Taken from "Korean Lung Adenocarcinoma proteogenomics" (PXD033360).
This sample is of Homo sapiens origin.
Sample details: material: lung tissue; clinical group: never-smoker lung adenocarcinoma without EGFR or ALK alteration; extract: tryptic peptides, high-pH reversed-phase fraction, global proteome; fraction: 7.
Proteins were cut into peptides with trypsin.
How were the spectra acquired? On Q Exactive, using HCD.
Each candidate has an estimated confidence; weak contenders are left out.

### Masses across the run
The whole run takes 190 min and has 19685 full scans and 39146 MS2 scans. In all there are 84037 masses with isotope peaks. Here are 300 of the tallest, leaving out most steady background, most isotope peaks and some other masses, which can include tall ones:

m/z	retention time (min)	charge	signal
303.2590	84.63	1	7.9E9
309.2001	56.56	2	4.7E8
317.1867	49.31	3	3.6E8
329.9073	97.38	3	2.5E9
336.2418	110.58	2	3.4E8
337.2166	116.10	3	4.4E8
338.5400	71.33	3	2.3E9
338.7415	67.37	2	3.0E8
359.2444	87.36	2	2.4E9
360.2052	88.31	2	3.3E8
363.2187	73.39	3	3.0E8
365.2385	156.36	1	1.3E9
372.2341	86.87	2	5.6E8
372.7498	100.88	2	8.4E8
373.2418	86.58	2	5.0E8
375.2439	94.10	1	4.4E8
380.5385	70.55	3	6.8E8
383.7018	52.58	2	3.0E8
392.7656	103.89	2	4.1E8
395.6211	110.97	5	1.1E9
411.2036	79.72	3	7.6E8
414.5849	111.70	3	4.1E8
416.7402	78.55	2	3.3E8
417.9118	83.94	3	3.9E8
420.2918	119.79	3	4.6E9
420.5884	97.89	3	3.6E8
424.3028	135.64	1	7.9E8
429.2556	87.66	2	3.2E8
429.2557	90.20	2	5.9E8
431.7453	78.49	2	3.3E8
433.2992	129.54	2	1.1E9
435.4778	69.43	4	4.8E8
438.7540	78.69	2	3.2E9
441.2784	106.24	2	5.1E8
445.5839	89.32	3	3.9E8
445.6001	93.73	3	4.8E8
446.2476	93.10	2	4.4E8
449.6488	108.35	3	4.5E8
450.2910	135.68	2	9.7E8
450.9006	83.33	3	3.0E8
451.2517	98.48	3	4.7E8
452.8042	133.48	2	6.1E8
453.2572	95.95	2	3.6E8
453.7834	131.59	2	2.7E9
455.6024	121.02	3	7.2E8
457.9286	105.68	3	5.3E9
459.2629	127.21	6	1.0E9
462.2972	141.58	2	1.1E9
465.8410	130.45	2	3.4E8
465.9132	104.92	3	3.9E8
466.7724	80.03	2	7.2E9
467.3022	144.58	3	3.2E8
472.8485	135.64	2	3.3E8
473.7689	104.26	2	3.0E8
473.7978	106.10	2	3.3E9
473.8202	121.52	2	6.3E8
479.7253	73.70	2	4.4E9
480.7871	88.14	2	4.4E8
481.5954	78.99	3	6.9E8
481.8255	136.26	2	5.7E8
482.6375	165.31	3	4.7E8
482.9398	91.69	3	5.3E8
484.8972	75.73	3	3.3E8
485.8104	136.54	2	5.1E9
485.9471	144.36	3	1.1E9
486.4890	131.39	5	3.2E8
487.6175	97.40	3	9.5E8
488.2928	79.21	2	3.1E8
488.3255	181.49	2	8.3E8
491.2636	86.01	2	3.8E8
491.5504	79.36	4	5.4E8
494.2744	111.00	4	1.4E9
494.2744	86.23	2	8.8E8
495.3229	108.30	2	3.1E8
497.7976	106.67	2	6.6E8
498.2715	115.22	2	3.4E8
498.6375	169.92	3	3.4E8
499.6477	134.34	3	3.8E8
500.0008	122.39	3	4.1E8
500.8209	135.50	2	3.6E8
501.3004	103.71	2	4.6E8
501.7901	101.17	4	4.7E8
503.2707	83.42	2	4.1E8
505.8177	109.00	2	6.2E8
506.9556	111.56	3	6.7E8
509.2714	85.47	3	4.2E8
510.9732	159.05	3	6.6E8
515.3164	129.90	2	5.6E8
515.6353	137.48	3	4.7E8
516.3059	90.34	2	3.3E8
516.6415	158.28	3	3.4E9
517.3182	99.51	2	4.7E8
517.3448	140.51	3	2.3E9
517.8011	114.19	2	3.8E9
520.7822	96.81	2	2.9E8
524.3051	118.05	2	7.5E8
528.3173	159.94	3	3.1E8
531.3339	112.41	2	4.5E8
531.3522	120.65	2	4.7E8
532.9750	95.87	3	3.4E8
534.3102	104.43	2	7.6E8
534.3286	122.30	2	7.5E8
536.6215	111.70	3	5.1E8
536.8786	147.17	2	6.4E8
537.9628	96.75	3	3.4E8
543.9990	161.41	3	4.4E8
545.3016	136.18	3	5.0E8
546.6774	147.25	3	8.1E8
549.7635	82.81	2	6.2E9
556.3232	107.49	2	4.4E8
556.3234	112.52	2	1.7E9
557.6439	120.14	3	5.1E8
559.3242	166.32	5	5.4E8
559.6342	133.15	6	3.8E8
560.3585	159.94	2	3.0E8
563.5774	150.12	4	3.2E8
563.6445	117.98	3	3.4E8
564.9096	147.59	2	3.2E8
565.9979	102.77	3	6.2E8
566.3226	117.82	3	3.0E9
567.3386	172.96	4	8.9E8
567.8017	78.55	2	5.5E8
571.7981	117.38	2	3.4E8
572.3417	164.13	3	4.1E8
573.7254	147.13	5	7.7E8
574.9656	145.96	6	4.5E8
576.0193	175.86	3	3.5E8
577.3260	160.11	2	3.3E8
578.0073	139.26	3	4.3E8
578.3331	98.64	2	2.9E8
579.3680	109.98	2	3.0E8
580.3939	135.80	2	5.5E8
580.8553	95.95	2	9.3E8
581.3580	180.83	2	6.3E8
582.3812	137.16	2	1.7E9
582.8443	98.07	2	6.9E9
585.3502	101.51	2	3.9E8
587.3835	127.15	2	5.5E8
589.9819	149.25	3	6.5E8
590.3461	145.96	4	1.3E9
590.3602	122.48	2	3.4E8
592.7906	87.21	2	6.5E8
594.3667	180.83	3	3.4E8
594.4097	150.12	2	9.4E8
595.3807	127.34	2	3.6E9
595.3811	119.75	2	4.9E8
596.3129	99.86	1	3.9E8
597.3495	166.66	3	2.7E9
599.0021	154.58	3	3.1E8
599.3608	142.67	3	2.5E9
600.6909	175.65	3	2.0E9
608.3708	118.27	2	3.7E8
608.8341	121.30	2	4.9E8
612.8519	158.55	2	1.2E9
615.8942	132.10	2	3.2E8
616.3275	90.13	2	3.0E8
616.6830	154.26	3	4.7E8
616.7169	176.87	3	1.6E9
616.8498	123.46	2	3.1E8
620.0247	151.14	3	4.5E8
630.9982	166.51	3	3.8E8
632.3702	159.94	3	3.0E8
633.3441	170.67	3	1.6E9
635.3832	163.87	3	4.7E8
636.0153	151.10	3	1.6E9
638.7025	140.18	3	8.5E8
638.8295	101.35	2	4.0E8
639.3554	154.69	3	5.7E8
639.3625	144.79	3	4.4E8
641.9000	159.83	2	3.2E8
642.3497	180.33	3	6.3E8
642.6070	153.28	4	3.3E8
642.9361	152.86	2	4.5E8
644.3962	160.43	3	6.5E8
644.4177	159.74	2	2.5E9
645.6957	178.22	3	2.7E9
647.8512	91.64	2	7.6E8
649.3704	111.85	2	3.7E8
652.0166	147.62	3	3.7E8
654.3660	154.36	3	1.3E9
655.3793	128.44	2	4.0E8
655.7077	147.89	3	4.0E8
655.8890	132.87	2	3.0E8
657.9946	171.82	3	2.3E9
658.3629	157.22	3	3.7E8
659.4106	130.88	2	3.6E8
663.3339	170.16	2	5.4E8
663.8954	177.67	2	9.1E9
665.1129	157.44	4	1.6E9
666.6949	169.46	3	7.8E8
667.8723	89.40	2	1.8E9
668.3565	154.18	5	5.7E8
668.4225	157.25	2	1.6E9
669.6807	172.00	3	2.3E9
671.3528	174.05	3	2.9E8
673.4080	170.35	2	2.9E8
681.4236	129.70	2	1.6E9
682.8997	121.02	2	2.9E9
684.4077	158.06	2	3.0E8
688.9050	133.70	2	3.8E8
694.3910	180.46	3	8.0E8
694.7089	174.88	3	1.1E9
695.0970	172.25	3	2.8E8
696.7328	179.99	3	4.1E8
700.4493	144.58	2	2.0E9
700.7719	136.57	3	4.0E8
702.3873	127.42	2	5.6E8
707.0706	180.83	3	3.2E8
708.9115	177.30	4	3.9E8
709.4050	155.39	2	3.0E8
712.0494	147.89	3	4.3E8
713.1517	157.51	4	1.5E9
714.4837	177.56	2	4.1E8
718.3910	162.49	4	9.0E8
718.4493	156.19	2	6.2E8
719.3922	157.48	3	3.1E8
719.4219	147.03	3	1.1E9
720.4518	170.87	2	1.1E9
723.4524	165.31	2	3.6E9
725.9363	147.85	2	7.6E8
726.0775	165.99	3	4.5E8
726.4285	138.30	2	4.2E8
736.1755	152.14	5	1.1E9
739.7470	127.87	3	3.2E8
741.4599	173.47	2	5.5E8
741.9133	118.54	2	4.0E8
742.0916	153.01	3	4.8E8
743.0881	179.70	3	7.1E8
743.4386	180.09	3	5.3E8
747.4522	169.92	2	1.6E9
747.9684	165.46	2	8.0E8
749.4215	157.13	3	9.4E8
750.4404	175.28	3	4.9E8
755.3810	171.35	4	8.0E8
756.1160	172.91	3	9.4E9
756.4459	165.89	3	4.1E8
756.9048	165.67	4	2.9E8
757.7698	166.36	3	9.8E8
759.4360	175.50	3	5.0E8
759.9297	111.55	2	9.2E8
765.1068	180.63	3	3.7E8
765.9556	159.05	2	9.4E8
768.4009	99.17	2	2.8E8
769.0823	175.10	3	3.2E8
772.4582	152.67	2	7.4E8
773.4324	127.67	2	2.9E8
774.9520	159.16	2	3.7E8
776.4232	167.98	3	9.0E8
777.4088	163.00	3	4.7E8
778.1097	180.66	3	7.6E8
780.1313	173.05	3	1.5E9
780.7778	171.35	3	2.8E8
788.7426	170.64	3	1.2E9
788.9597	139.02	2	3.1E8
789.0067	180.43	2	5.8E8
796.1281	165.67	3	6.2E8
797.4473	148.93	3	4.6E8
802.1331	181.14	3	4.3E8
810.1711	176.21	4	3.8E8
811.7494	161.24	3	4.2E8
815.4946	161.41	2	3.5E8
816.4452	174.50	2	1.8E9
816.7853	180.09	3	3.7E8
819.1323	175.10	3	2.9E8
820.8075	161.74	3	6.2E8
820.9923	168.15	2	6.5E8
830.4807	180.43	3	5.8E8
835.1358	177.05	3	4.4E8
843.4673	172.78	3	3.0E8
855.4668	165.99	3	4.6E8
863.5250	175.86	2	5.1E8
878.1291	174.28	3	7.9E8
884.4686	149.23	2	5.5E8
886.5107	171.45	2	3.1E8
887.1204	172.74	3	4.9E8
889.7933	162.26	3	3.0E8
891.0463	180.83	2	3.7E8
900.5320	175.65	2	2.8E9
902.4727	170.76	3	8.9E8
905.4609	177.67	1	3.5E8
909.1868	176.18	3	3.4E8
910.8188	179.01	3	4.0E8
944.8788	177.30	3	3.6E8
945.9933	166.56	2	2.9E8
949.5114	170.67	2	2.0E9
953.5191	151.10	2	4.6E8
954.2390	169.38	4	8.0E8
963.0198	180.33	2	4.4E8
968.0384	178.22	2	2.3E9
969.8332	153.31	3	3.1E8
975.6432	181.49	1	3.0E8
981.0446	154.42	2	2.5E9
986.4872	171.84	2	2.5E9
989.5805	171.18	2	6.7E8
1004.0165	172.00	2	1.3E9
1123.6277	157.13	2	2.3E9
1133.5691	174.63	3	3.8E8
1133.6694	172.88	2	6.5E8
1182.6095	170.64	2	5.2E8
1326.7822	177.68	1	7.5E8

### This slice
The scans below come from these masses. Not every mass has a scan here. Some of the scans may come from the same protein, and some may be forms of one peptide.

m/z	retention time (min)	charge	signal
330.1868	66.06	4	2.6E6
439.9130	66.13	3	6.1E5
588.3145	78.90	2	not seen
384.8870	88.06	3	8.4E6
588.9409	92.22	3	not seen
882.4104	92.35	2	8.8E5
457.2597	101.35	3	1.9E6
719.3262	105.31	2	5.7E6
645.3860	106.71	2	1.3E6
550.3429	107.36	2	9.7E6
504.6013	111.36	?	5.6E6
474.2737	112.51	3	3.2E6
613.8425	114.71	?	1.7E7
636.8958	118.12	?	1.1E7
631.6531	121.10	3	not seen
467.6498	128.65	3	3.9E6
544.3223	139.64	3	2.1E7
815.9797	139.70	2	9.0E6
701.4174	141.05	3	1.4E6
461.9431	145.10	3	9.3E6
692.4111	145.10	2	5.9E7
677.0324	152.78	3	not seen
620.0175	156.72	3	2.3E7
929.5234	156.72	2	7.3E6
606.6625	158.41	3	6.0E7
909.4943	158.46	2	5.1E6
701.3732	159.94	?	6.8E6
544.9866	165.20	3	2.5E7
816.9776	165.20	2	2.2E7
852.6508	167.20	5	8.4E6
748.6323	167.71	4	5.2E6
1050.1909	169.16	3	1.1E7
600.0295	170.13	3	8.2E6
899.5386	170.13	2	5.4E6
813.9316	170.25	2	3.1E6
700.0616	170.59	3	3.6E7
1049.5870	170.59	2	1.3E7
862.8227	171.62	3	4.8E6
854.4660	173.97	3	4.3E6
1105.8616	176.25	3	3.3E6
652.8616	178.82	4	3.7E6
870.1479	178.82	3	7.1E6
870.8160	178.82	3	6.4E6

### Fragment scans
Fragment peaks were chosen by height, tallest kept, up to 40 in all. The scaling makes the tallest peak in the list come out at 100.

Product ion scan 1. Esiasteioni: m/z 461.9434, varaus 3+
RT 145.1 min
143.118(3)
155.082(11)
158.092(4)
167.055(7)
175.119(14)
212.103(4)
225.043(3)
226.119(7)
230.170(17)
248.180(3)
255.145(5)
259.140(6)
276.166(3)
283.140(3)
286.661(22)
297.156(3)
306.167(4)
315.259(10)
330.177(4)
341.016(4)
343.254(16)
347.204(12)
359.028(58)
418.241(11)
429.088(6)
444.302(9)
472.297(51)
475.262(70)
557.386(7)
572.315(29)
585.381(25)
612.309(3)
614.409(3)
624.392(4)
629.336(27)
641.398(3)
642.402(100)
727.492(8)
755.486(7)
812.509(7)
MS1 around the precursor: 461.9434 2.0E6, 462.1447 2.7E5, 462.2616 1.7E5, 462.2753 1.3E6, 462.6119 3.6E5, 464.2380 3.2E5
Call: [TMT6plex]-LELGIGPGAATR
Confidence in the match: 99%
From: Agrin (AGRN, O00468)
Ion assignments:
y1	175.119
y2	276.166
y3	347.204
y4	418.241
y5	475.262
y6	572.315
y6++	286.661
y7	629.336
b1	343.254
b2	472.297
b3	585.381
b4	642.402
b5	755.486
b6	812.509
y1-NH3	158.092
y2-NH3	259.140
y3-NH3	330.177
y7-NH3	612.309
y7-H2O++	306.167
b4-H2O	624.392
a1	315.259
a2	444.302
a3	557.386
a4	614.409
a5	727.492
int GP	155.082
int GPG	212.103
int PGA	226.119
int GPGA	283.140
int PGAA	297.156
intact tag	230.170

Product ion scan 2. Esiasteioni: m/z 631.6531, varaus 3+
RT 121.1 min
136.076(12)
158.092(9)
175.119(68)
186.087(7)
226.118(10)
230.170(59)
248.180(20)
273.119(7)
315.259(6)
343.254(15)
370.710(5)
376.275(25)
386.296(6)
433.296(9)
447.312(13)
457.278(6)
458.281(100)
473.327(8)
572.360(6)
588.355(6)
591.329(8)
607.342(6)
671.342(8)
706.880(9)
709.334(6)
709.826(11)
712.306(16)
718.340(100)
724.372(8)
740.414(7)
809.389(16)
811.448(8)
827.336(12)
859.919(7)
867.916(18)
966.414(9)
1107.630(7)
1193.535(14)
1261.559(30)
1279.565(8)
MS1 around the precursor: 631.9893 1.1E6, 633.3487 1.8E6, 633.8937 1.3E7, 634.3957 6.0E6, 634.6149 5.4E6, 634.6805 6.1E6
Call: [TMT6plex]-LDPQGAVRDC[Carbamidomethyl]VYDR
Confidence in the match: 99%
From: IgGFc-binding protein (FCGBP, Q9Y6R7)
Ion assignments:
y1	175.119
y5	712.306
y6	827.336
y12++	718.340
b1	343.254
b2	458.281
b5	740.414
b6	811.448
b9++	591.329
b10++	671.342
b13++	859.919
y1-NH3	158.092
y2-NH3	273.119
y7-NH3	966.414
y10-NH3	1193.535
y12-H2O++	709.334
y12-NH3++	709.826
a1	315.259
int QG	186.087
int PQ	226.118
imm. Y	136.076
intact tag	230.170

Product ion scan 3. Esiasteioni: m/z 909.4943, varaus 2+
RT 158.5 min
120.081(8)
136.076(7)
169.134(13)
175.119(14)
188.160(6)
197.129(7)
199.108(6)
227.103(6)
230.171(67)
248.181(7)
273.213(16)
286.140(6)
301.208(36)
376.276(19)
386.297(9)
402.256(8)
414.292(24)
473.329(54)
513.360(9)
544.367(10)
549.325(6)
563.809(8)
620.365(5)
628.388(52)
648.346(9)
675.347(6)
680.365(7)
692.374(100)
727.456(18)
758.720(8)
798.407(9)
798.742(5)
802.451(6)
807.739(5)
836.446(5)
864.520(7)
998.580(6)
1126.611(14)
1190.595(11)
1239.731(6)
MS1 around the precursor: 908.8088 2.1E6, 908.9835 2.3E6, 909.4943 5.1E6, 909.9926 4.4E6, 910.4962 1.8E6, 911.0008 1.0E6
Call: [TMT6plex]-AIVDVHFDPTTAFR
Confidence in the match: 99%
From: Agrin (AGRN, O00468)
Ion assignments:
y1	175.119
y6	692.374
y10	1190.595
b1	301.208
b2	414.292
b3	513.360
b4	628.388
b5	727.456
b6	864.520
b8	1126.611
b8++	563.809
y6-NH3	675.347
a1	273.213
a2	386.297
int PT	199.108
imm. F	120.081
intact tag	230.171

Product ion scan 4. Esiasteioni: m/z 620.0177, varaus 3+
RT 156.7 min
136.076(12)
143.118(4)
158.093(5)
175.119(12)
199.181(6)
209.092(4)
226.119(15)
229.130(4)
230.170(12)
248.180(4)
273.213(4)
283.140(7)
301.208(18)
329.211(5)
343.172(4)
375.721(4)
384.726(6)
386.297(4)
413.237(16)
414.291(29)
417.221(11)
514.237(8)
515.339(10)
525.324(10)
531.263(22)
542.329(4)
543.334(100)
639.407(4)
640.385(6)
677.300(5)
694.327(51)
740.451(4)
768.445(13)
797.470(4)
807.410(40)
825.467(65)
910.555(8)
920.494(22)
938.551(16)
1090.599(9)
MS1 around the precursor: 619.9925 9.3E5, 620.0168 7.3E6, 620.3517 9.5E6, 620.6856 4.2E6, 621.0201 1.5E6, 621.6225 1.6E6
Call: [TMT6plex]-ALEPQGLLLYNGNAR
Confidence in the match: 99%
From: Agrin (AGRN, O00468)
Ion assignments:
y1	175.119
y4	417.221
y5	531.263
y6	694.327
y7	807.410
y8	920.494
y10	1090.599
b1	301.208
b2	414.291
b3	543.334
b4	640.385
b5	768.445
b6	825.467
b7	938.551
y1-NH3	158.093
y2-NH3	229.130
y3-NH3	343.172
y5-NH3	514.237
y6-NH3	677.300
b3-H2O	525.324
a1	273.213
a2	386.297
a3	515.339
a5	740.451
a6	797.470
a7	910.555
int PQ	226.119
int PQG	283.140
imm. Y	136.076
intact tag	230.170

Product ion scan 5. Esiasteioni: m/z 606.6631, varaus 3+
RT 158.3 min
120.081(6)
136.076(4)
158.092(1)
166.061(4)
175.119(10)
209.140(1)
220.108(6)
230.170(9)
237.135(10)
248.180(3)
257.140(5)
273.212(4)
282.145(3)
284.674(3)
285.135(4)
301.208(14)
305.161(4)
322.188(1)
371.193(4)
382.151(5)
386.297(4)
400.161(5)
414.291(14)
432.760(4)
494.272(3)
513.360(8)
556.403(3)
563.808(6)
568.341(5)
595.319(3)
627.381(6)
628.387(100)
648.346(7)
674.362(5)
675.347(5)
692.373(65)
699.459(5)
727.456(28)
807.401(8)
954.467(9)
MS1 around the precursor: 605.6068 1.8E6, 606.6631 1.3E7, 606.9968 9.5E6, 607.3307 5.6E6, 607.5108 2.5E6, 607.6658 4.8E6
The same neutral mass as scan 3, at another charge and at about the same time. The peaks in common include scan 3's b1, b2, b3, b4, b5, b8++, y1 and y6.
Call: [TMT6plex]-AIVDVHFDPTTAFR
Confidence in the match: 99%
From: Agrin (AGRN, O00468)
Ion assignments:
y1	175.119
y2	322.188
y4	494.272
y5	595.319
y6	692.373
y7	807.401
y8	954.467
b1	301.208
b2	414.291
b3	513.360
b4	628.387
b5	727.456
b6++	432.760
b8++	563.808
y1-NH3	158.092
y2-NH3	305.161
y6-H2O	674.362
y6-NH3	675.347
a1	273.212
a2	386.297
a5	699.459
int VH-CO	209.140
int VH	237.135
int HF-CO	257.140
int HF	285.135
int PTTA	371.193
int HFD	400.161
imm. F	120.081
intact tag	230.170

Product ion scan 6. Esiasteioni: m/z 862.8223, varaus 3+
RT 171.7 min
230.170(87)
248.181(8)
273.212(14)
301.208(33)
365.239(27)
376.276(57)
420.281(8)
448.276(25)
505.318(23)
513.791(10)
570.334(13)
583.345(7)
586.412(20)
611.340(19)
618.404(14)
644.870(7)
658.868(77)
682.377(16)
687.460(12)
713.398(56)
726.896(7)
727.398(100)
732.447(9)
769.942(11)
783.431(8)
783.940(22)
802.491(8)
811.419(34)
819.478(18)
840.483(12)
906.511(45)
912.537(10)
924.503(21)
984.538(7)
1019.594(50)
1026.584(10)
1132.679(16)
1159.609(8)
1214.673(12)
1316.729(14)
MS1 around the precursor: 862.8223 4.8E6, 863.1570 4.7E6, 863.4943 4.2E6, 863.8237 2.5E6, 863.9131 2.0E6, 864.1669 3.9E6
Call: [TMT6plex]-ILQEAQNLM[Oxidation]ALTNVDTPLK[TMT6plex]
Confidence in the match: 90%
From: Cell division cycle 5-like protein (CDC5L, Q99459)
Ion assignments:
y1	376.276
y3	586.412
y4	687.460
y5	802.491
b6	912.537
b7	1026.584
intact tag	230.170

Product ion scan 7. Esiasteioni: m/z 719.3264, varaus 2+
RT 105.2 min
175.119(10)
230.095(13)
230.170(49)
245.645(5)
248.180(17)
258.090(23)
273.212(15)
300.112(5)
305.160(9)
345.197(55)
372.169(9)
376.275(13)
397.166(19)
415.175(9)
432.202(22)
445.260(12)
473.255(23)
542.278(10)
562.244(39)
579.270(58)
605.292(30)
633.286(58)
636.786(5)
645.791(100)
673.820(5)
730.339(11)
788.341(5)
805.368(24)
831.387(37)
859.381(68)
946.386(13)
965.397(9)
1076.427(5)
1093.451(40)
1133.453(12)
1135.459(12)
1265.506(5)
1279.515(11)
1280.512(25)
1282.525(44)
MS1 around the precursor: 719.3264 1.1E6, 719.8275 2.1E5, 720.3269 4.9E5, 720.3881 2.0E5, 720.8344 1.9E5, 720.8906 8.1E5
Call: [TMT6plex]-DQC[Carbamidomethyl]PEPC[Carbamidomethyl]RF
Confidence in the match: 99%
From: Agrin (AGRN, O00468)
Ion assignments:
y4	579.270
y6	805.368
y7	965.397
y8	1093.451
b1	345.197
b2	473.255
b3	633.286
b4	730.339
b5	859.381
b8++	636.786
y2-NH3	305.160
y4-NH3	562.244
y6-NH3	788.341
y8-NH3	1076.427
a2	445.260
a3	605.292
a5	831.387
int C[Carbamidomethyl]P-CO	230.095
int C[Carbamidomethyl]P	258.090
intact tag	230.170

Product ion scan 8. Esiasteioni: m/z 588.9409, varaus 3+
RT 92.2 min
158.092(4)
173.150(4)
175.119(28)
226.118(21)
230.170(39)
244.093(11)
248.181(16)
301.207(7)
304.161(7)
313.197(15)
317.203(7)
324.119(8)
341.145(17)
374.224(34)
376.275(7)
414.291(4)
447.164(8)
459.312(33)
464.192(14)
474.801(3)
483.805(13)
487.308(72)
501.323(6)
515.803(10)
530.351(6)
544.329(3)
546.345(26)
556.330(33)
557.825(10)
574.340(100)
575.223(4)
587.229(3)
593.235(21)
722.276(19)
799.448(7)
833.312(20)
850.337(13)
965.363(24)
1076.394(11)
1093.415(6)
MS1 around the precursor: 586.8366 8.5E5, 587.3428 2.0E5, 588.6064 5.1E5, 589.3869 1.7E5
Call: [TMT6plex]-SGLSPQDQEEC[Carbamidomethyl]ER selected as M+1
Confidence in the match: 99%
From: Galactose-3-O-sulfotransferase 4 (GAL3ST4, Q96RP7)
Ion assignments:
y1	175.119
y2	304.161
y3	464.192
y4	593.235
y5	722.276
y6	850.337
y7	965.363
y8	1093.415
b1	317.203
b2	374.224
b3	487.308
b4	574.340
b6	799.448
y1-NH3	158.092
y3-NH3	447.164
y4-H2O	575.223
y6-NH3	833.312
y8-NH3	1076.394
y9-NH3++	587.229
b4-H2O	556.330
a3	459.312
a4	546.345
int PQ	226.118
int QD	244.093
int PQD	341.145
intact tag	230.170

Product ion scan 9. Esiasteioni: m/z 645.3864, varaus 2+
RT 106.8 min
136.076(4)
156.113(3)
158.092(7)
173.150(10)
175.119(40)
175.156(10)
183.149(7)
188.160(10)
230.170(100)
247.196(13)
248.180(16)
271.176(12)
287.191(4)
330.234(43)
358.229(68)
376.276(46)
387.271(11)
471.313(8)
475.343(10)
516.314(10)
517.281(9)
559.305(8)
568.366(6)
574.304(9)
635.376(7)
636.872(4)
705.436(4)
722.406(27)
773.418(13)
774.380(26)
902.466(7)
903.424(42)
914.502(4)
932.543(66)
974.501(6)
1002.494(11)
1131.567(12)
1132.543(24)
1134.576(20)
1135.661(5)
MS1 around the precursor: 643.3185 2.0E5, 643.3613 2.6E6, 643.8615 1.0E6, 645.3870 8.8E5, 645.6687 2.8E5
Call: [TMT6plex]-QPISC[Carbamidomethyl]VK[TMT6plex]
Confidence in the match: 99%
From: MKI67 FHA domain-interacting nucleolar phosphoprotein (NIFK, Q9BYG3)
Ion assignments:
y1	376.276
y2	475.343
y3	635.376
y4	722.406
y6	932.543
b1	358.229
b3	568.366
b6	914.502
a1	330.234
precursor-NH3++	636.872
intact tag	230.170

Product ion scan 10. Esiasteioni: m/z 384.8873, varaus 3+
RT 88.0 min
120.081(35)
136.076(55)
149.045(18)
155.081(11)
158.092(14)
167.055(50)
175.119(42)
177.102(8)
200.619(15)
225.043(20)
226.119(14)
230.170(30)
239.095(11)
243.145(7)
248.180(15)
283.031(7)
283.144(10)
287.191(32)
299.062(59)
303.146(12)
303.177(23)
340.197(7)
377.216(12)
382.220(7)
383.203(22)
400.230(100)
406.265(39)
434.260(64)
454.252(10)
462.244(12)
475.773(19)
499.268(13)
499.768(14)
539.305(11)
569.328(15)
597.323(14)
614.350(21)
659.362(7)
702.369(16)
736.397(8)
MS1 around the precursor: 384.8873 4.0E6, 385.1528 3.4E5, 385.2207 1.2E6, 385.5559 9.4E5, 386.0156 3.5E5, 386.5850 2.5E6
Call: [TMT6plex]-GFYRPGAR
Confidence in the match: 99%
From: Galactose-3-O-sulfotransferase 4 (GAL3ST4, Q96RP7)
Ion assignments:
y1	175.119
y3	303.177
y4	400.230
y4++	200.619
b1	287.191
b2	434.260
b3	597.323
b4++	377.216
b6++	454.252
y1-NH3	158.092
y4-H2O	382.220
y4-NH3	383.203
y5-NH3	539.305
y6-NH3	702.369
b4-NH3	736.397
a2	406.265
a3	569.328
int PG	155.081
int PGA	226.119
imm. F	120.081
imm. Y	136.076
intact tag	230.170

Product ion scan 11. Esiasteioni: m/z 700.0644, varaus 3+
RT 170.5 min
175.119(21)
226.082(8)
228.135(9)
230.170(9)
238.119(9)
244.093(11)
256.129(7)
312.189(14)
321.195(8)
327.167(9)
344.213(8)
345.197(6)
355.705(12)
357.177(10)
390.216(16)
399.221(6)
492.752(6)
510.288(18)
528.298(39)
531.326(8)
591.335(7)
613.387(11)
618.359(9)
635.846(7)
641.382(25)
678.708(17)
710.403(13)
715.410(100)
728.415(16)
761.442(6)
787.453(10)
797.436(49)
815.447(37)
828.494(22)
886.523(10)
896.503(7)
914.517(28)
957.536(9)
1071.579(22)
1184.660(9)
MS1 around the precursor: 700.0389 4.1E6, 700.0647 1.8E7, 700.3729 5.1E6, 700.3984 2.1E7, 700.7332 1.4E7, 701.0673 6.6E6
Call: [TMT6plex]-GGPSLSSVLNELPSAATLR
Confidence in the match: 99%
From: Isoform 2 of Voltage-gated chloride channel TMC4 (TMC4, Q7Z404-1)
Ion assignments:
y1	175.119
y5	531.326
y6	618.359
y7	715.410
y8	828.494
y9	957.536
y10	1071.579
y11	1184.660
b2	344.213
b4	528.298
b5	641.382
b6	728.415
b7	815.447
b8	914.517
b4-H2O	510.288
b6-H2O	710.403
b7-H2O	797.436
b8-H2O	896.503
a5	613.387
a7	787.453
a8	886.523
int NE-H2O	226.082
int LN	228.135
int PSA-H2O	238.119
int NE	244.093
int PSA	256.129
int PSAA	327.167
int LNE	357.177
intact tag	230.170

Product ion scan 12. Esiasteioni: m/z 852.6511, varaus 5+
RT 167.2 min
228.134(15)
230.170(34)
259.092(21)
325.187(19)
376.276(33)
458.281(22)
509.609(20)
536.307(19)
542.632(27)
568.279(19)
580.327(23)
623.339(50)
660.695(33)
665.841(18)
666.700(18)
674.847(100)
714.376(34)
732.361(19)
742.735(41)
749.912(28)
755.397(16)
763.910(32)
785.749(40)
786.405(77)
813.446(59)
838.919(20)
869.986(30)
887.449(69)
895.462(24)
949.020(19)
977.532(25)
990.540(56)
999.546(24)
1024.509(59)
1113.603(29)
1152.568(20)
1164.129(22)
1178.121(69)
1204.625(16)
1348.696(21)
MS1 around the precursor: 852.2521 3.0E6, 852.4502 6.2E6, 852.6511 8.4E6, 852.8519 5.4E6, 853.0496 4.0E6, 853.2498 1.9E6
Call: [TMT6plex]-ALERREEEANVVLTGTVEEILNVDPVQHTYSC[Carbamidomethyl]K[TMT6plex] selected as M+2
Confidence in the match: 98%
From: Agrin (AGRN, O00468)
Ion assignments:
y1	376.276
y2	536.307
y3	623.339
y4	786.405
y5	887.449
y6	1024.509
y7	1152.568
y9	1348.696
y9++	674.847
y10++	732.361
y12++	838.919
y13++	895.462
b10++	714.376
b11++	763.910
b11+++	509.609
b12++	813.446
b12+++	542.632
b13++	869.986
b13+++	580.327
b15++	949.020
b16++	999.546
b16+++	666.700
b18+++	742.735
b19++	1178.121
b19+++	785.749
y7-NH3++	568.279
y9-H2O++	665.841
b11-NH3++	755.397
b16-H2O++	990.540
int LN	228.134
int EE	259.092
int PVQ	325.187
intact tag	230.170

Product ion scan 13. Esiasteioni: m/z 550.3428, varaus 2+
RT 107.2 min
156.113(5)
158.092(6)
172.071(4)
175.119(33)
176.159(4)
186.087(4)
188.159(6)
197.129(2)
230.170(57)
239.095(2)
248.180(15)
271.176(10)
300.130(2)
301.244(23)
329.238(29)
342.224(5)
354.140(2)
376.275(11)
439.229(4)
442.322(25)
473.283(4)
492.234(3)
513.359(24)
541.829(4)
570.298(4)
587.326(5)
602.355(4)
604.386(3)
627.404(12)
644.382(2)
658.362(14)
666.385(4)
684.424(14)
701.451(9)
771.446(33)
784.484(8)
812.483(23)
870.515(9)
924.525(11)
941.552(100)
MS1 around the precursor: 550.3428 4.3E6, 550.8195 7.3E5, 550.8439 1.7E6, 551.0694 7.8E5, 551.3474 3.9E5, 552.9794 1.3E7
Call: [TMT6plex]-VLANGQIR
Confidence in the match: 99%
From: IgGFc-binding protein (FCGBP, Q9Y6R7)
Ion assignments:
y1	175.119
y4	473.283
y5	587.326
y6	658.362
y7	771.446
b1	329.238
b2	442.322
b3	513.359
b4	627.404
b5	684.424
b6	812.483
y1-NH3	158.092
y2-NH3	271.176
y5-NH3	570.298
a1	301.244
a6	784.484
precursor-NH3++	541.829
int NG	172.071
int AN	186.087
int NGQ	300.130
intact tag	230.170

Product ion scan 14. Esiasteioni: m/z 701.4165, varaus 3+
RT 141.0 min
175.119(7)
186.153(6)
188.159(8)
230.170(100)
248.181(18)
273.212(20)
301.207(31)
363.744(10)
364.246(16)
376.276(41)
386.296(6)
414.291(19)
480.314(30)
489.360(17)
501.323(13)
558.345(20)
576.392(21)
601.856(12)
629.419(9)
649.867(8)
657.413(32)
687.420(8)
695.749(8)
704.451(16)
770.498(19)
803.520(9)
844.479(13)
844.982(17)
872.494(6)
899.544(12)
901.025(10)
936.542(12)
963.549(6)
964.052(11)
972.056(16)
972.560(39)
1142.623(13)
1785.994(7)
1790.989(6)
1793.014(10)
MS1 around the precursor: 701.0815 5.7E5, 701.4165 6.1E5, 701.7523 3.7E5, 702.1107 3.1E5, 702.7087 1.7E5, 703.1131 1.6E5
Call: [TMT6plex]-ALSGVLEQDRVQSLK[TMT6plex] selected as M+1
Confidence in the match: 99%
From: HBS1-like protein (HBS1L, Q9Y450)
Ion assignments:
y1	376.276
y2	489.360
y3	576.392
y4	704.451
y5	803.520
y6++	480.314
y8++	601.856
y13++	844.479
y14++	901.025
b1	301.207
b2	414.291
b3	501.323
b4	558.345
b5	657.413
b6	770.498
b7	899.544
b9	1142.623
b10++	649.867
y4-NH3	687.420
a1	273.212
a2	386.296
a5	629.419
intact tag	230.170
y13++ isotope	844.982

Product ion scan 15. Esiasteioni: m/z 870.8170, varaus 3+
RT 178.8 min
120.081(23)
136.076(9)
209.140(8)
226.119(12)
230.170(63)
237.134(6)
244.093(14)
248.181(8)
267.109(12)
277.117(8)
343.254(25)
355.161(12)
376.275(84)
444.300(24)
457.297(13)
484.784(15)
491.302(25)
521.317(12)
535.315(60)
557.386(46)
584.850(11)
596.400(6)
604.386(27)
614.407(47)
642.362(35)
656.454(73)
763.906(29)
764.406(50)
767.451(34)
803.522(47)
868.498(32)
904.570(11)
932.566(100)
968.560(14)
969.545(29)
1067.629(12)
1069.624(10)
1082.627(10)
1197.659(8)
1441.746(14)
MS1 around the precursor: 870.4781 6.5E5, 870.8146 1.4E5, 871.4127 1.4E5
Call: [TMT6plex]-LTLVFEHVDQDLTTYLDK[TMT6plex] selected as M+2
Confidence in the match: 99%
From: Cyclin-dependent kinase 6 (CDK6, Q00534)
Ion assignments:
y1	376.275
y2	491.302
y3	604.386
y4	767.451
y5	868.498
y6	969.545
y7	1082.627
y8	1197.659
b1	343.254
b2	444.300
b3	557.386
b4	656.454
b5	803.522
b6	932.566
b7	1069.624
b7++	535.315
b8++	584.850
b9++	642.362
b11++	763.906
a6	904.570
int HV-CO	209.140
int HV	237.134
int DQ	244.093
int EH	267.109
int FE	277.117
imm. F	120.081
imm. Y	136.076
intact tag	230.170
b11++ isotope	764.406

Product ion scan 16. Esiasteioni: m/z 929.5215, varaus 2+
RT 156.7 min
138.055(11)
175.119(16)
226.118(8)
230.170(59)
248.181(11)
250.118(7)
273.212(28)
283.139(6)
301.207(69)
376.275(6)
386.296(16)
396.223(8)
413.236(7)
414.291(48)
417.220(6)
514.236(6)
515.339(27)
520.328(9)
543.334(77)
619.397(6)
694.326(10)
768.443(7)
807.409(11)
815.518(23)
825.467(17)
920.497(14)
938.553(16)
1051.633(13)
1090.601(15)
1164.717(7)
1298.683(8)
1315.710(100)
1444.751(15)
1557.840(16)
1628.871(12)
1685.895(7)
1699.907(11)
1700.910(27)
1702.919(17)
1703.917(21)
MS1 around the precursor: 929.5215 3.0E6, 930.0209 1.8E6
The same neutral mass as scan 4, in a different charge state and at about the same time. The peaks in common include that scan's b6, b7, y1, y4, y6, y7, y8 and y10.
Call: [TMT6plex]-ALEPQGLLLYNGNAR
Confidence in the match: 99%
From: Agrin (AGRN, O00468)
Ion assignments:
y1	175.119
y4	417.220
y6	694.326
y7	807.409
y8	920.497
y10	1090.601
y12	1315.710
y13	1444.751
y14	1557.840
b1	301.207
b2	414.291
b3	543.334
b5	768.443
b6	825.467
b7	938.553
b8	1051.633
b9	1164.717
y5-NH3	514.236
y12-NH3	1298.683
a1	273.212
a2	386.296
a3	515.339
int PQ	226.118
int PQG	283.139
int PQGL	396.223
intact tag	230.170

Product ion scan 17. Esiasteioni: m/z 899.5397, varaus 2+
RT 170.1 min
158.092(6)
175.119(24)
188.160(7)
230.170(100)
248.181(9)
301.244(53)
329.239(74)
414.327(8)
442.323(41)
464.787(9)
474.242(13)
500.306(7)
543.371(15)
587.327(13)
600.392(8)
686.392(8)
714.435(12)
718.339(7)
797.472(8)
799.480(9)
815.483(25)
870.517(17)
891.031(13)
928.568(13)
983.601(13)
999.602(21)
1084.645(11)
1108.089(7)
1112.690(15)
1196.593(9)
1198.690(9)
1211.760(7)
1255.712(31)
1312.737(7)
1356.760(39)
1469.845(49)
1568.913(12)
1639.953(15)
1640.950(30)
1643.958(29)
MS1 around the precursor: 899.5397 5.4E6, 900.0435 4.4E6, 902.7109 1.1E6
Call: [TMT6plex]-VLTGNTIALVLGGGGAR
Confidence in the match: 99%
From: Patatin-like phospholipase domain-containing protein 6 (PNPLA6, Q8IY17)
Ion assignments:
y1	175.119
y6	474.242
y7	587.327
y8	686.392
y9	799.480
y10	870.517
y11	983.601
y12	1084.645
y13	1198.690
y14	1255.712
y15	1356.760
y16	1469.845
b1	329.239
b2	442.323
b3	543.371
b4	600.392
b5	714.435
b6	815.483
b7	928.568
b8	999.602
b9	1112.690
b10	1211.760
y1-NH3	158.092
b6-H2O	797.472
a1	301.244
a2	414.327
precursor-NH3++	891.031
intact tag	230.170

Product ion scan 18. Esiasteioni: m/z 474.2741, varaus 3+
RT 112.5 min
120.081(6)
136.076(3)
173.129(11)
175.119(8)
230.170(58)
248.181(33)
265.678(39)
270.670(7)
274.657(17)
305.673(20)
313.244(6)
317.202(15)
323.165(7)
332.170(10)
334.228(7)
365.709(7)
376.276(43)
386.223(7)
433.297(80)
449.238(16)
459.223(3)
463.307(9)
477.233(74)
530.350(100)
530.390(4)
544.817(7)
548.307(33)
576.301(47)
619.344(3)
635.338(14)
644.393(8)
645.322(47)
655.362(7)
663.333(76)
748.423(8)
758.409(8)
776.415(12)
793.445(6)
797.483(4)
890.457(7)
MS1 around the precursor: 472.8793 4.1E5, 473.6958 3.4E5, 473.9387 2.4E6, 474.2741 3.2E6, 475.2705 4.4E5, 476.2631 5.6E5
Call: [TMT6plex]-SC[Carbamidomethyl]VSLNPGK[TMT6plex] selected as M+1
Confidence in the match: 99%
From: Macrophage mannose receptor 1 (MRC1, P22897)
Ion assignments:
y1	376.276
y2	433.297
y3	530.350
y3++	265.678
y4	644.393
b1	317.202
b2	477.233
b3	576.301
b4	663.333
b5	776.415
b6	890.457
b2-H2O	459.223
b4-H2O	645.322
b5-H2O	758.409
a2	449.238
a3	548.307
a4	635.338
a5	748.423
intact tag	230.170

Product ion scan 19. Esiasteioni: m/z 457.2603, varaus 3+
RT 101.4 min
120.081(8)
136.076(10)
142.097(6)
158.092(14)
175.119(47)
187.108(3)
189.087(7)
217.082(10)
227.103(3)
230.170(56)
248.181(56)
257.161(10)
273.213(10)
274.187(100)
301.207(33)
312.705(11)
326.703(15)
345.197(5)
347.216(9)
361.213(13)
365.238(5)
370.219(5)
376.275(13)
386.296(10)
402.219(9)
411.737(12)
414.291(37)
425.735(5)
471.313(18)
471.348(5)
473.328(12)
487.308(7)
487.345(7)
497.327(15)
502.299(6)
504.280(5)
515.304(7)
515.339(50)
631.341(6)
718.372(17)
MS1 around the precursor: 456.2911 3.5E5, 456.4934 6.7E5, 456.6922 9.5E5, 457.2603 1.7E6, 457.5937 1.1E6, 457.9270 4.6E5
Call: [TMT6plex]-ALTHSELDVR
Confidence in the match: 99%
From: Serine protease hepsin (HPN, P05981)
Ion assignments:
y1	175.119
y2	274.187
y4	502.299
y5	631.341
y6	718.372
b1	301.207
b2	414.291
b3	515.339
b4++	326.703
b5++	370.219
y1-NH3	158.092
y2-NH3	257.161
b3-H2O	497.327
b5-H2O++	361.213
b6-H2O++	425.735
a1	273.213
a2	386.296
a3	487.345
int SE-CO	189.087
int SE	217.082
intact tag	230.170

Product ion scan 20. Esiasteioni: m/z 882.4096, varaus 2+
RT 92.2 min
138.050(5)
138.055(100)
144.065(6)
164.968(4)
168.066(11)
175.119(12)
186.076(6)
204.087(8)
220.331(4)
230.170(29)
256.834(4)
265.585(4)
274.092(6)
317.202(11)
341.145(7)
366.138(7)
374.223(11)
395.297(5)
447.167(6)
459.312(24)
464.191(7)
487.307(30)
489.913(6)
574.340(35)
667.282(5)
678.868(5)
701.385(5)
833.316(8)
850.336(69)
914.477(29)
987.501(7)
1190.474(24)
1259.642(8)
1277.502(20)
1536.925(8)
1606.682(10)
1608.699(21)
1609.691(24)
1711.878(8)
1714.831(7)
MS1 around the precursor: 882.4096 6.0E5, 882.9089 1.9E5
Call: [TMT6plex]-SGLSPQDQEEC[Carbamidomethyl]ER
Confidence in the match: 99%
From: Galactose-3-O-sulfotransferase 4 (GAL3ST4, Q96RP7)
Ion assignments:
y1	175.119
y3	464.191
y6	850.336
y9	1190.474
y10	1277.502
b1	317.202
b2	374.223
b3	487.307
b4	574.340
b7	914.477
y3-NH3	447.167
y6-NH3	833.316
a3	459.312
int PQD	341.145
intact tag	230.170

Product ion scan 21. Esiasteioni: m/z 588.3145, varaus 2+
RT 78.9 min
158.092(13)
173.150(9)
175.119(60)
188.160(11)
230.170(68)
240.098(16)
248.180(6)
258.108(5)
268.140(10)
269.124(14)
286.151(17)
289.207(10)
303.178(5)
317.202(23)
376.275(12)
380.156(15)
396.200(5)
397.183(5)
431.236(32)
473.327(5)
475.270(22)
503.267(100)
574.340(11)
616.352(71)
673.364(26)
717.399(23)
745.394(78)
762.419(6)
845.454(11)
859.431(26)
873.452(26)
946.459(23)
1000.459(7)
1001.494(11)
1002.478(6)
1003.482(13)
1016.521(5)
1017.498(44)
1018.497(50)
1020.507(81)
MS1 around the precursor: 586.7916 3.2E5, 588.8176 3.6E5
Call: [TMT6plex]-SGELEQQR
Confidence in the match: 99%
From: Rootletin (CROCC, Q5TZA2)
Ion assignments:
y1	175.119
y2	303.178
y3	431.236
y5	673.364
y7	859.431
b1	317.202
b3	503.267
b4	616.352
b5	745.394
b6	873.452
y1-NH3	158.092
y2-NH3	286.151
a1	289.207
a3	475.270
a5	717.399
a6	845.454
int EQ-H2O	240.098
int EQ	258.108
intact tag	230.170

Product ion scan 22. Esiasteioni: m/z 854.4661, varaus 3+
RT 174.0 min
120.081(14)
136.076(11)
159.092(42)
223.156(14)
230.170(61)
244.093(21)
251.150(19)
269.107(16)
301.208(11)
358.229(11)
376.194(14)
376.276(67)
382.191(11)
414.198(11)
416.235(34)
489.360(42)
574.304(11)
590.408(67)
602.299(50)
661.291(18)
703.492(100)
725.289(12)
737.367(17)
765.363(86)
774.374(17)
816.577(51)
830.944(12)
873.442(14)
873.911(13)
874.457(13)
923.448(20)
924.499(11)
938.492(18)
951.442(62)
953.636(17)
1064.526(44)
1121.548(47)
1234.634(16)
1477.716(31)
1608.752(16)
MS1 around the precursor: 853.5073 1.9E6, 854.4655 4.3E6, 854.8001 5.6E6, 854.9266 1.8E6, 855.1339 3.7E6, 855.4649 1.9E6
Call: [TMT6plex]-ADGEYWLGLQN[Deamidated]MHLLTLK[TMT6plex]
Confidence in the match: 65%
Other possibilities: [TMT6plex]-ADGEYWLGLQ[Deamidated]NMHLLTLK[TMT6plex] [30%]
From: Microfibril-associated glycoprotein 4 (MFAP4, P55083)
Ion assignments under the best match:
y1	376.276
y2	489.360
y3	590.408
y4	703.492
y5	816.577
y6	953.636
b1	301.208
b2	416.235
b4	602.299
b5	765.363
b6	951.442
b7	1064.526
b8	1121.548
b9	1234.634
b11	1477.716
b12	1608.752
a4	574.304
a5	737.367
a6	923.448
int HL-CO	223.156
int QN[Deamidated]	244.093
int HL	251.150
int MH	269.107
int MHL	382.191
int GLQN[Deamidated]	414.198
imm. Y	136.076
imm. W	159.092
intact tag	230.170

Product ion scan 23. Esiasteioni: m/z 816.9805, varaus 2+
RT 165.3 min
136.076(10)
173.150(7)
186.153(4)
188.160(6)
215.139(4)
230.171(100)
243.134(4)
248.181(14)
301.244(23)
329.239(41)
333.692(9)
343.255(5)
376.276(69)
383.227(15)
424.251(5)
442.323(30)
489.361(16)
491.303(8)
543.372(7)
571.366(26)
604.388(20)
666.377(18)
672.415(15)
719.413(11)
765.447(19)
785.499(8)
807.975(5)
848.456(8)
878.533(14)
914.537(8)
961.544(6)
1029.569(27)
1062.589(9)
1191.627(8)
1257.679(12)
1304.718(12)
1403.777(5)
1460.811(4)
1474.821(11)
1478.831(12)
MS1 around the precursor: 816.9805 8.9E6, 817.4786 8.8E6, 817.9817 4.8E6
Call: [TMT6plex]-VLETLEDIDK[TMT6plex]
Confidence in the match: 90%
From: Reticulocalbin-1 (RCN1, Q15293)
Ion assignments:
y1	376.276
y2	491.303
y3	604.388
y4	719.413
y5	848.456
y6	961.544
y7	1062.589
y8	1191.627
y9	1304.718
b1	329.239
b2	442.323
b3	571.366
b4	672.415
b5	785.499
b6	914.537
b7	1029.569
b9	1257.679
a1	301.244
a3	543.372
precursor-H2O++	807.975
int TL	215.139
int LE	243.134
intact tag	230.171

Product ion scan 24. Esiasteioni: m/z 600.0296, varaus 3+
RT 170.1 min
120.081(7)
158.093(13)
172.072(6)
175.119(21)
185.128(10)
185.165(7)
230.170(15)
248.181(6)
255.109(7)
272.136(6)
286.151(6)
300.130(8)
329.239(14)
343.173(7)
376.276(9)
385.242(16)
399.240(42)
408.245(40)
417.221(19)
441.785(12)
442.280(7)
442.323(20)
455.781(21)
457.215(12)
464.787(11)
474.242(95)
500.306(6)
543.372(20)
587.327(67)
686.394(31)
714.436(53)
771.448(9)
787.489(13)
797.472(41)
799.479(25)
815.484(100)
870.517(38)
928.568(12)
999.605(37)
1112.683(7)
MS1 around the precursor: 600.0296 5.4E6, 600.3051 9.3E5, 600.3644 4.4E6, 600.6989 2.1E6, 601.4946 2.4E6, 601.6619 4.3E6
The same neutral mass as scan 17, at another charge and at about the same time. Shared peaks include scan 17's b8, b9, y1, y6, y7, y8, y9 and y10.
Call: [TMT6plex]-VLTGNTIALVLGGGGAR
Confidence in the match: 99%
From: Patatin-like phospholipase domain-containing protein 6 (PNPLA6, Q8IY17)
Ion assignments:
y1	175.119
y5	417.221
y6	474.242
y7	587.327
y8	686.394
y9	799.479
y10	870.517
b1	329.239
b2	442.323
b3	543.372
b5	714.436
b6	815.484
b7	928.568
b8	999.605
b9	1112.683
y1-NH3	158.093
y3-NH3	286.151
y4-NH3	343.173
y6-NH3	457.215
b6-H2O	797.472
a6	787.489
int GN	172.072
int IA	185.128
intact tag	230.170

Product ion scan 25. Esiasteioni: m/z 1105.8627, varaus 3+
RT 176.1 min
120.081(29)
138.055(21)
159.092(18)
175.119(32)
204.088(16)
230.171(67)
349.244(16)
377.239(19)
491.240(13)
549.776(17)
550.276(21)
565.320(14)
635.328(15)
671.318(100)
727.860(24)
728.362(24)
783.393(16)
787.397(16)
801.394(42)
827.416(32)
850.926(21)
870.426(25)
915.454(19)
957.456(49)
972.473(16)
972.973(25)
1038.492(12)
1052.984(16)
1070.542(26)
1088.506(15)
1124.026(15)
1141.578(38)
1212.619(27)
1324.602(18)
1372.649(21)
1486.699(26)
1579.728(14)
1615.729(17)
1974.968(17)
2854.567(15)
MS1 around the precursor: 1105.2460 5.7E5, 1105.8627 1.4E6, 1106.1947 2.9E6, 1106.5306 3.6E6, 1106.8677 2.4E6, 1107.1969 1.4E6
Call: [TMT6plex]-FSTFDRDQDLFVQ[Deamidated]NC[Carbamidomethyl]AALSSGAFWFR
Confidence in the match: 95%
From: Microfibril-associated glycoprotein 4 (MFAP4, P55083)
Ion assignments:
y1	175.119
y6	783.393
y7	870.426
y8	957.456
y9	1070.542
y10	1141.578
y11	1212.619
y12	1372.649
y13	1486.699
y14	1615.729
y17	1974.968
b1	377.239
b3	565.320
b5	827.416
b7++	549.776
b9++	671.318
b10++	727.860
b11++	801.394
b12++	850.926
b13++	915.454
b14++	972.473
y3-NH3	491.240
b9-NH3	1324.602
a1	349.244
imm. F	120.081
imm. W	159.092
intact tag	230.171
b7++ isotope	550.276
b10++ isotope	728.362
b14++ isotope	972.973

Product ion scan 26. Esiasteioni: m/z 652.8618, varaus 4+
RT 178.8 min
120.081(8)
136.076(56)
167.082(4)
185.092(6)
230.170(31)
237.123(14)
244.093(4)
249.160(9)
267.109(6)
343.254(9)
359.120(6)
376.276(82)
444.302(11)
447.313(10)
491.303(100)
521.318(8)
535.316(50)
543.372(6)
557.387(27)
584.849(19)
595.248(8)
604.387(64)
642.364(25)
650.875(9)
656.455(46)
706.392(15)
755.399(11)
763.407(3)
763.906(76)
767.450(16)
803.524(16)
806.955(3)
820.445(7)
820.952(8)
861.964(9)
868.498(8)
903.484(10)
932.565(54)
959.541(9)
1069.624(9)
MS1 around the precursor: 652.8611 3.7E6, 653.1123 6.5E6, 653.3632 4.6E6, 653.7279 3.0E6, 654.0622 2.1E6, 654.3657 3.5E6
Call: [TMT6plex]-LTLVFEHVDQDLTTYLDK[TMT6plex]
Confidence in the match: 99%
From: Cyclin-dependent kinase 6 (CDK6, Q00534)
Ion assignments:
y1	376.276
y2	491.303
y3	604.387
y4	767.450
y5	868.498
b1	343.254
b2	444.302
b3	557.387
b4	656.455
b5	803.524
b6	932.565
b7	1069.624
b7++	535.316
b8++	584.849
b9++	642.364
b10++	706.392
b11++	763.906
b12++	820.445
b11-NH3++	755.399
b13-H2O++	861.964
int DQ	244.093
int EH	267.109
int DQD	359.120
imm. F	120.081
imm. Y	136.076
intact tag	230.170
b12++ isotope	820.952

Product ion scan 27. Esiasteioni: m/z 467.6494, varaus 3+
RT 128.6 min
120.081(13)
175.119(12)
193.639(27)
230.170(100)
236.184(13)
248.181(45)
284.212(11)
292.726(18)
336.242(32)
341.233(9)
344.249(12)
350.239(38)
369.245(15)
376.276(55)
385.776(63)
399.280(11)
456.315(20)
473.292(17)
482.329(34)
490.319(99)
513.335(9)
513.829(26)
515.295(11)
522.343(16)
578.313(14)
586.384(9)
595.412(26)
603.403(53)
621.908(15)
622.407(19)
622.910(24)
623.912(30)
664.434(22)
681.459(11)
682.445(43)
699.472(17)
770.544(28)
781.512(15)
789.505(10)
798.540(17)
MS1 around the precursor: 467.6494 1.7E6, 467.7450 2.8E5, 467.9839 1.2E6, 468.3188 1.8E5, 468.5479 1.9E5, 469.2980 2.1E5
Call: [TMT6plex]-RLISVLNK[TMT6plex]
Confidence in the match: 99%
From: HBS1-like protein (HBS1L, Q9Y450)
Ion assignments:
y1	376.276
y2	490.319
y3	603.403
y5	789.505
b1++	193.639
b4	699.472
b4++	350.239
b5	798.540
b6++	456.315
b7++	513.335
y2-NH3	473.292
b2-NH3	482.329
b3-NH3	595.412
b4-H2O	681.459
b4-NH3	682.445
b4-H2O++	341.233
b5-NH3	781.512
a5	770.544
intact tag	230.170

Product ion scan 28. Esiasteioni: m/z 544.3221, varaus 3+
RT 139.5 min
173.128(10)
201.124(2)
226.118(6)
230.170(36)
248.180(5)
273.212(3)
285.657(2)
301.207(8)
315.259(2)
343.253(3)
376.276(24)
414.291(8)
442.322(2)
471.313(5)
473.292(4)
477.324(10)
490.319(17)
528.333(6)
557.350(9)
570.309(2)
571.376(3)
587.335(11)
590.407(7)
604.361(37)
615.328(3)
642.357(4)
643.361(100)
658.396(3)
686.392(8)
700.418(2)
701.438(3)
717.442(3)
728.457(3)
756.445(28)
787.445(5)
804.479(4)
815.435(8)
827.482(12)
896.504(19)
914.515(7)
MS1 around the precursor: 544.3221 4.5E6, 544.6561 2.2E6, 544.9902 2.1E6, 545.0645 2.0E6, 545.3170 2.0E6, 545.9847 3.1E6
Call: [TMT6plex]-ALGGDLASINNK[TMT6plex]
Confidence in the match: 99%
From: Macrophage mannose receptor 1 (MRC1, P22897)
Ion assignments:
y1	376.276
y2	490.319
y3	604.361
y4	717.442
y5	804.479
b1	301.207
b2	414.291
b3	471.313
b4	528.333
b5	643.361
b6	756.445
b7	827.482
b8	914.515
y2-NH3	473.292
y3-NH3	587.335
y4-NH3	700.418
y5-NH3	787.445
b8-H2O	896.504
a1	273.212
int SI-CO	173.128
int SI	201.124
intact tag	230.170

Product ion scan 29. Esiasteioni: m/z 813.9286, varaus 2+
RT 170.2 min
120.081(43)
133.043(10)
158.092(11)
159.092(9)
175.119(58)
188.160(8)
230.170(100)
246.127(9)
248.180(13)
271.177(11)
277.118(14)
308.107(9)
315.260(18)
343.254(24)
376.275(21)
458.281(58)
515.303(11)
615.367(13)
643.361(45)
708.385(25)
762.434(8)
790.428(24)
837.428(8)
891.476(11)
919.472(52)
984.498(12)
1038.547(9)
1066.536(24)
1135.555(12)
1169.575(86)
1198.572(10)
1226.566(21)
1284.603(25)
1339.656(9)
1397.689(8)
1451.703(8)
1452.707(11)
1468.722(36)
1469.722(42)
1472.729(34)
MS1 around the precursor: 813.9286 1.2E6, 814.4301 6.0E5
Call: [TMT6plex]-LDGQFEFC[Carbamidomethyl]LLR
Confidence in the match: 99%
From: Gasdermin-E (GSDME, O60443)
Ion assignments:
y1	175.119
y5	708.385
y6	837.428
y7	984.498
y9	1169.575
y10	1284.603
b1	343.254
b2	458.281
b3	515.303
b4	643.361
b5	790.428
b6	919.472
b7	1066.536
b8	1226.566
b9	1339.656
y1-NH3	158.092
y2-NH3	271.177
a1	315.260
a4	615.367
a5	762.434
a6	891.476
a7	1038.547
a8	1198.572
int FE	277.118
int FC[Carbamidomethyl]	308.107
imm. F	120.081
imm. C(cam)	133.043
intact tag	230.170

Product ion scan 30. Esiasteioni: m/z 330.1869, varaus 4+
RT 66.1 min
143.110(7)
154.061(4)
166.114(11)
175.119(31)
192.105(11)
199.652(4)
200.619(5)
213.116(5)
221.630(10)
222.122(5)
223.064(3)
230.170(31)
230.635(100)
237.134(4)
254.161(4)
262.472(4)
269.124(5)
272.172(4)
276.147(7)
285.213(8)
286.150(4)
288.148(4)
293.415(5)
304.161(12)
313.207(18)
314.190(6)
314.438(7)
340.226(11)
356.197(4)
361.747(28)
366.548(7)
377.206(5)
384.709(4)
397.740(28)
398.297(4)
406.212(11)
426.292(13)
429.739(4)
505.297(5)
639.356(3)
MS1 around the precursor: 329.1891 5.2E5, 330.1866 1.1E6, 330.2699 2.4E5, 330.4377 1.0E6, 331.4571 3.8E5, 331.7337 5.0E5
Call: [TMT6plex]-M[Oxidation]LPRDERR
Confidence in the match: 98%
From: Reticulocalbin-1 (RCN1, Q15293)
Ion assignments:
y1	175.119
y2++	166.114
y3++	230.635
y4++	288.148
b1	377.206
b5++	429.739
y2-H2O	313.207
y2-NH3	314.190
y3-H2O++	221.630
y3-NH3++	222.122
y6-NH3++	406.212
b2-CH4SO	426.292
int PR	254.161
int ER	286.150
intact tag	230.170

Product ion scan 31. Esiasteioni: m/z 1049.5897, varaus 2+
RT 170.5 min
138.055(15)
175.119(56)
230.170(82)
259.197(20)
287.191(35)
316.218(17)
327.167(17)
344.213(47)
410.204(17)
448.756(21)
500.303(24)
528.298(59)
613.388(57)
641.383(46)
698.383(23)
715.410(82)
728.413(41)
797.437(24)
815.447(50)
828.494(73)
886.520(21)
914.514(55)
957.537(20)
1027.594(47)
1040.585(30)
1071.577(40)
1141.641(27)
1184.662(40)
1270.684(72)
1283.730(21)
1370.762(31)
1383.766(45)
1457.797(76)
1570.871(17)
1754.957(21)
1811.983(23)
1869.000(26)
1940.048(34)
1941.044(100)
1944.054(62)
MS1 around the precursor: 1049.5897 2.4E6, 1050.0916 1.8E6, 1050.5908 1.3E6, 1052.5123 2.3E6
Same neutral mass as scan 11, in a different charge state and at about the same time. Recurring here: that scan's b7, b8, y1, y7, y8, y9, y10 and y11.
Call: [TMT6plex]-GGPSLSSVLNELPSAATLR
Confidence in the match: 99%
From: Isoform 2 of Voltage-gated chloride channel TMC4 (TMC4, Q7Z404-1)
Ion assignments:
y1	175.119
y7	715.410
y8	828.494
y9	957.537
y10	1071.577
y11	1184.662
y12	1283.730
y13	1370.762
y14	1457.797
y15	1570.871
y17	1754.957
y18	1811.983
b1	287.191
b2	344.213
b4	528.298
b5	641.383
b6	728.413
b7	815.447
b8	914.514
b9	1027.594
b10	1141.641
b11	1270.684
b12	1383.766
y7-NH3	698.383
b7-H2O	797.437
a1	259.197
a2	316.218
a4	500.303
a5	613.388
a8	886.520
precursor-H2O++	1040.585
int PSAA	327.167
intact tag	230.170

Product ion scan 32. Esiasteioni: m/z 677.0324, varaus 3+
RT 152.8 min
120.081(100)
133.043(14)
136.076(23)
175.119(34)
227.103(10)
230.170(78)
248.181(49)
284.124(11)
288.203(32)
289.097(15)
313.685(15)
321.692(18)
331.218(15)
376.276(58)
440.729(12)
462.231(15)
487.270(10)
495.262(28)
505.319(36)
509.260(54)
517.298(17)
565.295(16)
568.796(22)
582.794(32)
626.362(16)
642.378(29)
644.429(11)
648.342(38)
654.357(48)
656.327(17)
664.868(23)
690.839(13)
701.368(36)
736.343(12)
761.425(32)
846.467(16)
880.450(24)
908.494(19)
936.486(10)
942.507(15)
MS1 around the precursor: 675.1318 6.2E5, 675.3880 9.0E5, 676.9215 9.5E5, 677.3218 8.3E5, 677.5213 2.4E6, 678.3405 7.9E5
Call: [TMT6plex]-QEVDLQQLIRDSAER
Confidence in the match: 90%
From: Gasdermin-E (GSDME, O60443)
Ion assignments:
y1	175.119
y4	462.231
y11++	664.868
b2	487.270
b4	701.368
b6	942.507
intact tag	230.170

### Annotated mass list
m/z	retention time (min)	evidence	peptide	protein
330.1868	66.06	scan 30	[TMT6plex]-M[Oxidation]LPRDERR	RCN1
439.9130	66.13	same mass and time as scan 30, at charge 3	[TMT6plex]-M[Oxidation]LPRDERR	RCN1
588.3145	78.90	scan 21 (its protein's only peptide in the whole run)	[TMT6plex]-SGELEQQR	CROCC (rests on one peptide)
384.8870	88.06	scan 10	[TMT6plex]-GFYRPGAR	GAL3ST4
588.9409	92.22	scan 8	[TMT6plex]-SGLSPQDQEEC[Carbamidomethyl]ER selected as M+1	GAL3ST4
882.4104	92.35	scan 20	[TMT6plex]-SGLSPQDQEEC[Carbamidomethyl]ER	GAL3ST4
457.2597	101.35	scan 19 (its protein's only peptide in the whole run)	[TMT6plex]-ALTHSELDVR	HPN (rests on one peptide)
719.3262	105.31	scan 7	[TMT6plex]-DQC[Carbamidomethyl]PEPC[Carbamidomethyl]RF	AGRN
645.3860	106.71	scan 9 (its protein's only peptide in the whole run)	[TMT6plex]-QPISC[Carbamidomethyl]VK[TMT6plex]	NIFK (rests on one peptide)
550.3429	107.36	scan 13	[TMT6plex]-VLANGQIR	FCGBP
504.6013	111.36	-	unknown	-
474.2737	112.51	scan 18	[TMT6plex]-SC[Carbamidomethyl]VSLNPGK[TMT6plex] selected as M+1	MRC1
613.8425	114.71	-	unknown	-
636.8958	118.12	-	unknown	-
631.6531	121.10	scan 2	[TMT6plex]-LDPQGAVRDC[Carbamidomethyl]VYDR	FCGBP
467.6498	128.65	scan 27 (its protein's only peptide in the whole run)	[TMT6plex]-RLISVLNK[TMT6plex]	HBS1L (rests on one peptide)
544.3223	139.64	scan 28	[TMT6plex]-ALGGDLASINNK[TMT6plex]	MRC1
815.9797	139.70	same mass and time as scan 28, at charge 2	[TMT6plex]-ALGGDLASINNK[TMT6plex]	MRC1
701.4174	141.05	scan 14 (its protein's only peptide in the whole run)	[TMT6plex]-ALSGVLEQDRVQSLK[TMT6plex] selected as M+1	HBS1L (rests on one peptide)
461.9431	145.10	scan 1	[TMT6plex]-LELGIGPGAATR	AGRN
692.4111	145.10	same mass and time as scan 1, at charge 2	[TMT6plex]-LELGIGPGAATR	AGRN
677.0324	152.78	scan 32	[TMT6plex]-QEVDLQQLIRDSAER	GSDME
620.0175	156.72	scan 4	[TMT6plex]-ALEPQGLLLYNGNAR	AGRN
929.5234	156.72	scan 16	[TMT6plex]-ALEPQGLLLYNGNAR	AGRN
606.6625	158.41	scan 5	[TMT6plex]-AIVDVHFDPTTAFR	AGRN
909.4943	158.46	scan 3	[TMT6plex]-AIVDVHFDPTTAFR	AGRN
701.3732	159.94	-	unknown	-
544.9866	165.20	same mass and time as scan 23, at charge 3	[TMT6plex]-VLETLEDIDK[TMT6plex]	RCN1
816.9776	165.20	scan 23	[TMT6plex]-VLETLEDIDK[TMT6plex]	RCN1
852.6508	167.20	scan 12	[TMT6plex]-ALERREEEANVVLTGTVEEILNVDPVQHTYSC[Carbamidomethyl]K[TMT6plex] selected as M+2	AGRN
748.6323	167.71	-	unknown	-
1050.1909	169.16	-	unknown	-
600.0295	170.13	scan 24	[TMT6plex]-VLTGNTIALVLGGGGAR	PNPLA6
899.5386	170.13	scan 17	[TMT6plex]-VLTGNTIALVLGGGGAR	PNPLA6
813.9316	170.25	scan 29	[TMT6plex]-LDGQFEFC[Carbamidomethyl]LLR	GSDME
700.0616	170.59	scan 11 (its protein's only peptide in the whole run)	[TMT6plex]-GGPSLSSVLNELPSAATLR	TMC4 (rests on one peptide)
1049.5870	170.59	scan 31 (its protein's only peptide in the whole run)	[TMT6plex]-GGPSLSSVLNELPSAATLR	TMC4 (rests on one peptide)
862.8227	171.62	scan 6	[TMT6plex]-ILQEAQNLM[Oxidation]ALTNVDTPLK[TMT6plex]	CDC5L
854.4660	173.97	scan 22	[TMT6plex]-ADGEYWLGLQN[Deamidated]MHLLTLK[TMT6plex] (site uncertain)	MFAP4
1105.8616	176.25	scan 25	[TMT6plex]-FSTFDRDQDLFVQ[Deamidated]NC[Carbamidomethyl]AALSSGAFWFR	MFAP4
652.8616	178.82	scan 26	[TMT6plex]-LTLVFEHVDQDLTTYLDK[TMT6plex]	CDK6
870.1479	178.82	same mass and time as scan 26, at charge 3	[TMT6plex]-LTLVFEHVDQDLTTYLDK[TMT6plex]	CDK6
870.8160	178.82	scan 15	[TMT6plex]-LTLVFEHVDQDLTTYLDK[TMT6plex] selected as M+2	CDK6

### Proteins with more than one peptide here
- Scans 1, 3, 4, 5, 7, 12 and 16: 5 peptides of Agrin (AGRN, O00468). These scans cover residues 35-67, 393-401, 1202-1215, 1402-1416 and 1530-1541 of its 2068 residues.
- Scans 2 and 13: 2 peptides of IgGFc-binding protein (FCGBP, Q9Y6R7). These scans cover residues 1082-1095 and 1341-1348 of its 5405 residues.
- Scans 8, 10 and 20: 2 peptides of Galactose-3-O-sulfotransferase 4 (GAL3ST4, Q96RP7). These scans cover residues 194-201 and 441-453 of its 486 residues.
- Scans 14 and 27: 2 peptides of HBS1-like protein (HBS1L, Q9Y450). These scans cover residues 115-129 and 615-622 of its 684 residues.
- Scans 18 and 28: 2 peptides of Macrophage mannose receptor 1 (MRC1, P22897). These scans cover residues 315-323 and 682-693 of its 1456 residues.
- Scans 22 and 25: 2 peptides of Microfibril-associated glycoprotein 4 (MFAP4, P55083). These scans cover residues 106-123 and 185-210 of its 255 residues.
- Scans 23 and 30: 2 peptides of Reticulocalbin-1 (RCN1, Q15293). These scans cover residues 167-174 and 208-217 of its 331 residues.
- Scans 29 and 32: 2 peptides of Gasdermin-E (GSDME, O60443). These scans cover residues 121-135 and 228-238 of its 496 residues.